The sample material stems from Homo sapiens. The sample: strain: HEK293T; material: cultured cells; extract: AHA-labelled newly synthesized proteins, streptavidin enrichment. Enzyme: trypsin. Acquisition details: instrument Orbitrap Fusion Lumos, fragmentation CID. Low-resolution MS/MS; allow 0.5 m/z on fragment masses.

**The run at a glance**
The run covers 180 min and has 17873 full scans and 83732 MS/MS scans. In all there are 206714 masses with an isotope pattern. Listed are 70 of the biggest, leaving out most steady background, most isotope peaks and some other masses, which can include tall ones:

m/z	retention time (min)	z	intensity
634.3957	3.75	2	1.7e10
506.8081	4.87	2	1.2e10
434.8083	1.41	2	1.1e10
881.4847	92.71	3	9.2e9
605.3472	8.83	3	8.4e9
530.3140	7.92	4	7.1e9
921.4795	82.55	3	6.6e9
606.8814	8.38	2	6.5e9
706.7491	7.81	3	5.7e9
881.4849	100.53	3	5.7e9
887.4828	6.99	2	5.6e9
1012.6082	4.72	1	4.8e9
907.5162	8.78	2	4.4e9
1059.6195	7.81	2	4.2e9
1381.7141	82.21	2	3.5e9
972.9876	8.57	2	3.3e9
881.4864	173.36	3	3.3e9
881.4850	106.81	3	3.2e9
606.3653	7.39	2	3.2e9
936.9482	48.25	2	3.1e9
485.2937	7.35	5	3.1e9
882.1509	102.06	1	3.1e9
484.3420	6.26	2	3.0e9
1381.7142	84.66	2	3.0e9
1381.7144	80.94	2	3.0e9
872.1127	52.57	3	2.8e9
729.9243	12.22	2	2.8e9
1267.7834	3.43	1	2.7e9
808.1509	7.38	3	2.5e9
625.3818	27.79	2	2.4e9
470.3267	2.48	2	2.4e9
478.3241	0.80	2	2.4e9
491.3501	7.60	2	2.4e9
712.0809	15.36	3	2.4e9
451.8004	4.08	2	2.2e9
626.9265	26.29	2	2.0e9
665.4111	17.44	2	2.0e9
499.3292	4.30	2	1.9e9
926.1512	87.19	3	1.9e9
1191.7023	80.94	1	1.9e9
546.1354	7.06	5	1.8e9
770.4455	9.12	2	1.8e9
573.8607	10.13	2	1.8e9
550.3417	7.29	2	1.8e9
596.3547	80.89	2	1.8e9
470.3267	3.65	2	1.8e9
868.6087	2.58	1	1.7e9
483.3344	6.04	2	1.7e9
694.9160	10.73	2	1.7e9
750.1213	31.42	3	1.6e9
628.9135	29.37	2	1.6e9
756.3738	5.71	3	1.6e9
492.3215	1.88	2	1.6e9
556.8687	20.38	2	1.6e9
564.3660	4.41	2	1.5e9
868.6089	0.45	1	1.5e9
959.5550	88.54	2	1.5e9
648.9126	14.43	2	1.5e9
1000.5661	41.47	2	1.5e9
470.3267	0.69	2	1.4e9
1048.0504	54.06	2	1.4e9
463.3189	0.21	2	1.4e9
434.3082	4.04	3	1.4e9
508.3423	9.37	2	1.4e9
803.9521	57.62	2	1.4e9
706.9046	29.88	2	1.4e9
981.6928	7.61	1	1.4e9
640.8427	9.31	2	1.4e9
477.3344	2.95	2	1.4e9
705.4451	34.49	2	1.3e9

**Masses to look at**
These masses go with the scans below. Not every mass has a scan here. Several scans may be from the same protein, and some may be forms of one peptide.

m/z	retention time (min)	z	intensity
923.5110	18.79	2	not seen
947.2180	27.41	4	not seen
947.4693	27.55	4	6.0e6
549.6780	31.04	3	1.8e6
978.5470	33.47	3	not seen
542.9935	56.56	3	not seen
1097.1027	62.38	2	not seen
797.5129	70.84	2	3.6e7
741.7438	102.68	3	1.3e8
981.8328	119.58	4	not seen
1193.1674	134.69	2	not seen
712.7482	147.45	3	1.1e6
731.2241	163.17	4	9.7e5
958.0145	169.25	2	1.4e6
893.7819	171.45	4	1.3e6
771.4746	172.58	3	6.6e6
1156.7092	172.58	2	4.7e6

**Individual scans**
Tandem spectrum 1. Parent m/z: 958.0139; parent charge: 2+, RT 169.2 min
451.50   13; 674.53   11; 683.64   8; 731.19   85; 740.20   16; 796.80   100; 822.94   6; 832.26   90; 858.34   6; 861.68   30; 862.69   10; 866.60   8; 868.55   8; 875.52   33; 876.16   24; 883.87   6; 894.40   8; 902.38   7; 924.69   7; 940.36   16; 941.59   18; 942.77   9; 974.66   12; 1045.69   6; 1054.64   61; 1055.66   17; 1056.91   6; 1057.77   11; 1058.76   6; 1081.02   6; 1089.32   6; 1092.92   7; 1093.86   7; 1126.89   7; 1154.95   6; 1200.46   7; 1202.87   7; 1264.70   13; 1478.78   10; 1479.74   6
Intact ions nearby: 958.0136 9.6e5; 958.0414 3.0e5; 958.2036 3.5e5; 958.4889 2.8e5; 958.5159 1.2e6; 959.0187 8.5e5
Ion assignments: 861.68 y8, 862.69 y8 13C, 941.59 b6, 942.77 b6 13C, 974.66 y9, 1054.64 b7, 1055.66 b7 13C, 1264.70 b9, 1478.78 b11
Match: [TMTpro]-MDADGFLPITLIASF (prob. 90%)

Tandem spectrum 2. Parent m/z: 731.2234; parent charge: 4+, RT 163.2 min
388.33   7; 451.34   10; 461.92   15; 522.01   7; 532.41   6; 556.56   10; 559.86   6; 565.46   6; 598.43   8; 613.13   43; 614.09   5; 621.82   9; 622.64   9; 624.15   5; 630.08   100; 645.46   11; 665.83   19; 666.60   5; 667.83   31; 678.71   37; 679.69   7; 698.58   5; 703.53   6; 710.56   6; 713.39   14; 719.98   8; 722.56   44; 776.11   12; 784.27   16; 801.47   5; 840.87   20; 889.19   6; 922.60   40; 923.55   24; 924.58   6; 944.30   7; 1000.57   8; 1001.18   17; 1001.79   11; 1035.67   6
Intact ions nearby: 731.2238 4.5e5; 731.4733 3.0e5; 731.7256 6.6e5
Ion assignments: 451.34 y1, 461.92 y5++, 532.41 b3, 556.56 b10-H2O++, 565.46 b10++, 598.43 y2, 613.13 b11-H2O++, 645.46 b4, 678.71 b12++, 784.27 y8++, 840.87 y9++, 922.60 y5, 923.55 y5 13C, 944.30 b14++, 1000.57 b15++, 1035.67 y6
Match: [TMTpro]-GLGLGIVAGSLLVK[TMTpro]LPQVFK[TMTpro] (prob. 90%)

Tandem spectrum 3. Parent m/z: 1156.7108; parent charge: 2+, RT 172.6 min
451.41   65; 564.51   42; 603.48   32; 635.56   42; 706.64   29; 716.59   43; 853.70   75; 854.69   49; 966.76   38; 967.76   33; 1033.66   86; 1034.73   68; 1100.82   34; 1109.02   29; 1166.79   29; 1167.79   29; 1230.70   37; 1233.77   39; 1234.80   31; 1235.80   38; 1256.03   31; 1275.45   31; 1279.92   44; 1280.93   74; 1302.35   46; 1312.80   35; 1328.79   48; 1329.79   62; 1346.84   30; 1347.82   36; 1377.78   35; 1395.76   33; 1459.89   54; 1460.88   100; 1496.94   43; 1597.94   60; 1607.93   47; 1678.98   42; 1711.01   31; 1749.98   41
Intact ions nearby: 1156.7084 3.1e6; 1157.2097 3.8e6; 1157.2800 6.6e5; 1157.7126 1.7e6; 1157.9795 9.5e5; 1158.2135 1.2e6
Ion assignments: 451.41 y1, 564.51 y2, 603.48 b3, 635.56 y3, 706.64 y4, 716.59 b4, 853.70 y5, 854.69 y5 13C, 966.76 y6, 1033.66 b7, 1034.73 b7 13C, 1166.79 y8, 1233.77 b9, 1234.80 b9 13C, 1279.92 y9, 1346.84 b10, 1459.89 b11
Match: [TMTpro]-VQALTTDISLIFAALK[TMTpro] (prob. 99%)

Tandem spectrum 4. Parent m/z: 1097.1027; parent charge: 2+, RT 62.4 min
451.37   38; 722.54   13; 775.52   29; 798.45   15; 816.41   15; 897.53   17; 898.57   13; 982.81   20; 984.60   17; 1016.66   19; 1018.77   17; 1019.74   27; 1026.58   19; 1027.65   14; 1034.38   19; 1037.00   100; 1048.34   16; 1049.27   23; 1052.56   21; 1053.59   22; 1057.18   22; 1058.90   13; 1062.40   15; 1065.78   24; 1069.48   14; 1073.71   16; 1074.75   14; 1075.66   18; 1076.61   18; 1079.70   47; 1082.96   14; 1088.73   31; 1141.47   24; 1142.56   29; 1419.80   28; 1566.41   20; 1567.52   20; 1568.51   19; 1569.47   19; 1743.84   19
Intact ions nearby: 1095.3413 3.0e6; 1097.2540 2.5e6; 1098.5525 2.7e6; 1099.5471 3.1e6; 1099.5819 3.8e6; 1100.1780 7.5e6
Ion assignments: 451.37 y1, 722.54 y4, 775.52 y5-H2O, 798.45 b4, 897.53 b5, 1026.58 b6, 1027.65 b6 13C, 1052.56 y8, 1141.47 b7
Match: [TMTpro]-AQFFVEDASTASALK[TMTpro] (prob. 90%)

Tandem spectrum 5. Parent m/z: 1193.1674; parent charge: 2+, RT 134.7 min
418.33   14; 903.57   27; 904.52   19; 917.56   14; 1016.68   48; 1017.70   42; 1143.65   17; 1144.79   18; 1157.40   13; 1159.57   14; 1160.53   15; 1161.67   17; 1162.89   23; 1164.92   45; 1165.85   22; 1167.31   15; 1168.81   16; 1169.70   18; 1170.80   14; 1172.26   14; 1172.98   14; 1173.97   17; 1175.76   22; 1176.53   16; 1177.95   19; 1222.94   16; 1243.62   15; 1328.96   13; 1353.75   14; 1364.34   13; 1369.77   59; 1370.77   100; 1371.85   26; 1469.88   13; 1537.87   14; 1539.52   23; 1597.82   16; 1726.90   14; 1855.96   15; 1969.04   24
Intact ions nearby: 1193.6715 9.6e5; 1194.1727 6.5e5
Ion assignments: 418.33 b1, 903.57 b5, 904.52 b5 13C, 917.56 y8, 1016.68 b6, 1143.65 y10, 1369.77 y12, 1537.87 b11-H2O
Match: [TMTpro]-IIEENIPELLSLNLSNNR (prob. 90%)

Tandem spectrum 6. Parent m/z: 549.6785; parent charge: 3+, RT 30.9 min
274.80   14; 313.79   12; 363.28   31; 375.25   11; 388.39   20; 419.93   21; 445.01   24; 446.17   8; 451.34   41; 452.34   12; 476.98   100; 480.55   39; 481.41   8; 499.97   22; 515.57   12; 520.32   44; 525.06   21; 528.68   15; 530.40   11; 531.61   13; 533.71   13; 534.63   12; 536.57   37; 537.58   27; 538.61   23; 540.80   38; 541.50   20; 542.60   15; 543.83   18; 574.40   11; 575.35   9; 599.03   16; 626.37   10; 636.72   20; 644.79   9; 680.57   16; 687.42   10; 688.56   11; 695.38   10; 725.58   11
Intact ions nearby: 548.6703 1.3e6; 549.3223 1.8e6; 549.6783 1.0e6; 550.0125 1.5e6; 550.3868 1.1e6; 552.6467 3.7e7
Ion assignments: 313.79 b3++, 363.28 b4++, 419.93 b5++, 451.34 y1, 452.34 y1 13C, 476.98 b6++, 530.40 y2-H2O, 543.83 precursor-H2O+++, 599.03 b8++, 626.37 b3, 695.38 y3, 725.58 b4
Match: [TMTpro]-HLAVLNFPK[TMTpro] (prob. 99%)

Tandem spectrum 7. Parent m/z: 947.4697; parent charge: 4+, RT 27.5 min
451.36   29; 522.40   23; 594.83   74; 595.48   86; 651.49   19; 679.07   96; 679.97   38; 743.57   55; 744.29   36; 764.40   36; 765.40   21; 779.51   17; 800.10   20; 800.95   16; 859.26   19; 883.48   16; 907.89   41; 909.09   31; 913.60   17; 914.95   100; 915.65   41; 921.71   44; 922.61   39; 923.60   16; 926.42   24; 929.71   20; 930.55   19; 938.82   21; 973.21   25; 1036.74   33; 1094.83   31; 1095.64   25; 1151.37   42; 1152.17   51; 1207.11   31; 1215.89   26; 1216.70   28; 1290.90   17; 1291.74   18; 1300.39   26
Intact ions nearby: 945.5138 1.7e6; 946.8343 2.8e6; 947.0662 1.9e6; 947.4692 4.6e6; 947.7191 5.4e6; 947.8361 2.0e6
Ion assignments: 451.36 y1, 522.40 y2, 594.83 y9++, 651.49 y3, 679.07 y11++, 743.57 y12++, 764.40 b5, 765.40 b5 13C, 779.51 y5, 800.10 y13++, 921.71 y16++, 1094.83 b21++, 1151.37 b22++, 1207.11 b23-H2O++, 1215.89 b23++, 1300.39 b25++
Match: [TMTpro]-GEGESPPVN[Deamidated]GTDEAAGATGDAIEPAPPSQGAEAK[TMTpro] (prob. 50%); else [TMTpro]-GEGESPPVNGTDEAAGATGDAIEPAPPSQGAEAK[TMTpro] as its M+1 isotope (prob. 20%)

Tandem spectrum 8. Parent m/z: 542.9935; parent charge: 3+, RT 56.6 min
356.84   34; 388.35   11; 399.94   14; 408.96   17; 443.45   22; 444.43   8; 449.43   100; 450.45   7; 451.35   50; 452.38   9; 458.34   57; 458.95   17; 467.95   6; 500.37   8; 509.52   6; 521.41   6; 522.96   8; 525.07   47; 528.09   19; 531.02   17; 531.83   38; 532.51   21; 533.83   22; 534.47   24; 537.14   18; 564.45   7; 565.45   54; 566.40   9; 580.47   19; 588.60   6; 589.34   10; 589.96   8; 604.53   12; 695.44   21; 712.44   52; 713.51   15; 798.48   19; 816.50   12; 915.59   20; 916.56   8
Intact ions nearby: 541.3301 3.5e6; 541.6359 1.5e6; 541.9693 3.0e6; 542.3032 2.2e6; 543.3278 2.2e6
Ion assignments: 399.94 b5-H2O++, 408.96 b5++, 449.43 b6-H2O++, 451.35 y1, 452.38 y1 13C, 458.34 b6++, 522.96 b7-H2O++, 531.83 b7++, 537.14 precursor-H2O+++, 565.45 y2, 566.40 y2 13C, 695.44 y3-NH3, 712.44 y3, 713.51 y3 13C, 798.48 b5-H2O, 816.50 b5, 915.59 b6, 916.56 b6 13C
Match: [TMTpro]-LPVDSVFNK[TMTpro] (prob. 99%)

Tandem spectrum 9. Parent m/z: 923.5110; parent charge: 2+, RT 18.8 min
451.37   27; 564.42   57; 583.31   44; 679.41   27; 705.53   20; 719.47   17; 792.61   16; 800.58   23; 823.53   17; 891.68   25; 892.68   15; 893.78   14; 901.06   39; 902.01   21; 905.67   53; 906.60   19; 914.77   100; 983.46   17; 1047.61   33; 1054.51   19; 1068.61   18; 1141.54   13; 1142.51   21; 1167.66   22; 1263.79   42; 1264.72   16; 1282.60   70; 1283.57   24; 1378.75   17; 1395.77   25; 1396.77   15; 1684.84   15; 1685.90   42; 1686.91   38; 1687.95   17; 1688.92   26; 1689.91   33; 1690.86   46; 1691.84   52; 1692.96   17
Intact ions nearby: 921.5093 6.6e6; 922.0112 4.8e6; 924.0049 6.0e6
Ion assignments: 451.37 y1, 564.42 y2, 583.31 b2, 679.41 y3, 792.61 y4, 914.77 precursor-H2O++, 983.46 b6, 1054.51 b7, 1167.66 b8, 1263.79 y9, 1264.72 y9 13C, 1282.60 b9, 1283.57 b9 13C, 1378.75 y10, 1395.77 b10, 1396.77 b10 13C
Match: [TMTpro]-YDGSQQALDLK[TMTpro] (prob. 99%)

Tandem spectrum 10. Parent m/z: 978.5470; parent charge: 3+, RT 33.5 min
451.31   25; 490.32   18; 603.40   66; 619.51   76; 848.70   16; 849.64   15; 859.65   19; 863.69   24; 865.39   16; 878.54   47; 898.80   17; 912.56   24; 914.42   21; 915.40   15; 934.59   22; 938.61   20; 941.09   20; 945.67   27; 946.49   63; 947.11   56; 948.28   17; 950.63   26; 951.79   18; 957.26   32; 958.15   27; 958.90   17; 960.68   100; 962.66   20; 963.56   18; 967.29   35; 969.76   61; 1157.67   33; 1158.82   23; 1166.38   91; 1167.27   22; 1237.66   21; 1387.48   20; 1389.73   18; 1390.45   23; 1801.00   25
Ion assignments: 451.31 y1, 490.32 b2, 603.40 b3, 619.51 y3 or y9++, 878.54 b6-H2O, 912.56 y15++, 914.42 y6, 915.40 y6 13C, 946.49 b16++, 1166.38 y20++, 1237.66 y9
Match: [TMTpro]-NALPPVLTTVNGQSPPEHSAPAK[TMTpro] (prob. 90%)

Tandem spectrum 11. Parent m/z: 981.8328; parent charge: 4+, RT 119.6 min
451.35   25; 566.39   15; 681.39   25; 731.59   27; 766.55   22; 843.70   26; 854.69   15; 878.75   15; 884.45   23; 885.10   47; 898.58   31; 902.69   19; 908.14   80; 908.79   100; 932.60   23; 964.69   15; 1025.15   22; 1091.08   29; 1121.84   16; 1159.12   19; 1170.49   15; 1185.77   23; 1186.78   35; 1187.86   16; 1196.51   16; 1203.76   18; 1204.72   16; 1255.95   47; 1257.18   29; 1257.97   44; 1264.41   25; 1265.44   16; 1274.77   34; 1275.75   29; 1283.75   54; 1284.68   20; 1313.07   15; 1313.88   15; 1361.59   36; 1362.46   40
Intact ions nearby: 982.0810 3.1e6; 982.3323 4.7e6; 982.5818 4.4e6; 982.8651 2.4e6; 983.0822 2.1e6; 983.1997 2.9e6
Ion assignments: 451.35 y1, 731.59 b4, 884.45 b19+++, 908.14 y18+++, 1185.77 b9-H2O, 1186.78 b9-NH3 or y15-H2O++, 1203.76 b9, 1204.72 b9 13C, 1264.41 y16++, 1274.77 y8, 1275.75 y8 13C, 1283.75 b10-NH3, 1284.68 b10-NH3 13C, 1313.07 y17++, 1361.59 y18++
Match: [TMTpro]-ISIIINSSAPPHTILNELK[TMTpro]PEQVEQLK[TMTpro] (prob. 60%)

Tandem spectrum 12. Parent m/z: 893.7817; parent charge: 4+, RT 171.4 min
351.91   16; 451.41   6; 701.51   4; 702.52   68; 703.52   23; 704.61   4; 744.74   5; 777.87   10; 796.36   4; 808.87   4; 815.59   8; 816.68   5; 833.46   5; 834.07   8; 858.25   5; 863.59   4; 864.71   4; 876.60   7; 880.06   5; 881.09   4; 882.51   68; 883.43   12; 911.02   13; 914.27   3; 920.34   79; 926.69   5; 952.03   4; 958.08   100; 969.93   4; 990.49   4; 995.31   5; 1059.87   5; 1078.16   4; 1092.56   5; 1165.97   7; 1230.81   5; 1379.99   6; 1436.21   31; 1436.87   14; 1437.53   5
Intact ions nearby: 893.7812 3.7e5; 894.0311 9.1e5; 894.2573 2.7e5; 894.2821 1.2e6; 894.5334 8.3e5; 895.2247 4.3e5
Ion assignments: 351.91 y4++, 451.41 y1, 702.52 y4, 703.52 y4 13C, 815.59 y5, 816.68 y5 13C, 833.46 b9++, 995.31 b12++, 1059.87 b13++, 1165.97 b15++, 1436.21 b20++, 1436.87 y11-H2O
Match: [TMTpro]-LTEVK[TMTpro]DELEPLLELVEQGIIPPGK[TMTpro] (prob. 90%)

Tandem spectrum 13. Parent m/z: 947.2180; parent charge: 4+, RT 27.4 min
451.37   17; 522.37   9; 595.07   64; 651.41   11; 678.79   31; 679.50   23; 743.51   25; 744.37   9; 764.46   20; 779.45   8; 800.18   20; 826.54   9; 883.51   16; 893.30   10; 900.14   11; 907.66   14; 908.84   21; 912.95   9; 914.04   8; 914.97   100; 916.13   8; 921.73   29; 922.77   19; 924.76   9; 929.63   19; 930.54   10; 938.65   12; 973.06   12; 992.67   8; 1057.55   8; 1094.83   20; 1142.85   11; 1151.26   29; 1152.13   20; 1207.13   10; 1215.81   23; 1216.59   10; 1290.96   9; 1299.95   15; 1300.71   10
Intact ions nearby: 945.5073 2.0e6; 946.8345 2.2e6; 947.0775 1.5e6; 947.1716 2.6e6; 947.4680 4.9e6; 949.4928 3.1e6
Ion assignments: 451.37 y1, 522.37 y2, 595.07 y9++, 651.41 y3, 678.79 y11++, 743.51 y12++, 764.46 b5, 779.45 y5, 800.18 y13++, 893.30 y15++, 907.66 y6, 921.73 y16++, 973.06 b18++, 992.67 b19-H2O++, 1057.55 b8, 1094.83 b21++, 1151.26 b22++, 1215.81 b23++
Match: [TMTpro]-GEGESPPVNGTDEAAGATGDAIEPAPPSQGAEAK[TMTpro] (prob. 90%)

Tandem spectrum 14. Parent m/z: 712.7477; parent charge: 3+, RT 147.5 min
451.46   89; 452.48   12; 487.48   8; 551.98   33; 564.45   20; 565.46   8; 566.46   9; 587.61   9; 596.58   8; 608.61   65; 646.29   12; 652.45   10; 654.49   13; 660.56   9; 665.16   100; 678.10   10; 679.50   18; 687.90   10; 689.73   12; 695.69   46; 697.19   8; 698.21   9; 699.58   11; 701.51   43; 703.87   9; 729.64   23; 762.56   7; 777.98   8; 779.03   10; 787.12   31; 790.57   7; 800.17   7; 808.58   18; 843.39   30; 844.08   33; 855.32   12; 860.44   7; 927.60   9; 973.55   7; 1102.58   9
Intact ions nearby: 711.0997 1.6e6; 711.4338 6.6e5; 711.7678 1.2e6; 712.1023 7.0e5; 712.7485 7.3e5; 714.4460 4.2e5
Ion assignments: 451.46 y1, 452.48 y1 13C, 487.48 b6++, 551.98 b7++, 564.45 y2, 565.46 y2 13C, 608.61 b8++, 665.16 b9++, 679.50 y3, 695.69 y9++, 729.64 b10++, 777.98 b11-H2O++, 787.12 b11++, 790.57 y4-H2O, 808.58 y4 or y11++, 860.44 b5, 973.55 b6, 1102.58 b7
Match: [TMTpro]-ESPELLELIEDLK[TMTpro] (prob. 99%)

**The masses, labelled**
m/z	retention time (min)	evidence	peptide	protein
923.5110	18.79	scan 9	[TMTpro]-YDGSQQALDLK[TMTpro]	NXF1
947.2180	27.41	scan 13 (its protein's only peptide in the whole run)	[TMTpro]-GEGESPPVNGTDEAAGATGDAIEPAPPSQGAEAK[TMTpro]	MARCKSL1 (rests on one peptide)
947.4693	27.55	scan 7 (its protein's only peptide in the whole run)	[TMTpro]-GEGESPPVN[Deamidated]GTDEAAGATGDAIEPAPPSQGAEAK[TMTpro] (only a guess)	MARCKSL1, if the peptide is right (rests on one peptide)
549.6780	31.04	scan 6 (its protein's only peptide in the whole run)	[TMTpro]-HLAVLNFPK[TMTpro]	ORC5 (rests on one peptide)
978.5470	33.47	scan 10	[TMTpro]-NALPPVLTTVNGQSPPEHSAPAK[TMTpro]	LARP1
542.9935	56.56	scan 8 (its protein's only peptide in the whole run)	[TMTpro]-LPVDSVFNK[TMTpro]	RBM25 (rests on one peptide)
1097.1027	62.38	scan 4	[TMTpro]-AQFFVEDASTASALK[TMTpro]	NXF1
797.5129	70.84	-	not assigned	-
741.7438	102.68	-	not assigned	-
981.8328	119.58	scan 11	[TMTpro]-ISIIINSSAPPHTILNELK[TMTpro]PEQVEQLK[TMTpro] (uncertain)	NXF1, if the peptide is right
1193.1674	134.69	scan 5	[TMTpro]-IIEENIPELLSLNLSNNR	NXF1
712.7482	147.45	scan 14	[TMTpro]-ESPELLELIEDLK[TMTpro]	UTP3
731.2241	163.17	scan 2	[TMTpro]-GLGLGIVAGSLLVK[TMTpro]LPQVFK[TMTpro]	MPDU1
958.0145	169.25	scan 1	[TMTpro]-MDADGFLPITLIASF	LARP1
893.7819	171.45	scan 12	[TMTpro]-LTEVK[TMTpro]DELEPLLELVEQGIIPPGK[TMTpro]	UTP3
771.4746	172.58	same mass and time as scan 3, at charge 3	[TMTpro]-VQALTTDISLIFAALK[TMTpro]	LARP1
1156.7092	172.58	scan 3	[TMTpro]-VQALTTDISLIFAALK[TMTpro]	LARP1

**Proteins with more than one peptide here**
- Scans 1, 3 and 10: 3 peptides of La-related protein 1 (LARP1, Q6PKG0). These scans cover residues 130-152, 430-444 and 447-462 of its 1096 residues.
- Scans 4, 5 and 9: 3 peptides of Nuclear RNA export factor 1 (NXF1, Q9UBU9). These scans cover residues 159-173, 220-230 and 259-276 of its 619 residues. Scan 11 may belong here too.
- Scans 12 and 14: 2 peptides of Something about silencing protein 10 (UTP3, Q9NQZ2). These scans cover residues 222-234 and 237-260 of its 479 residues.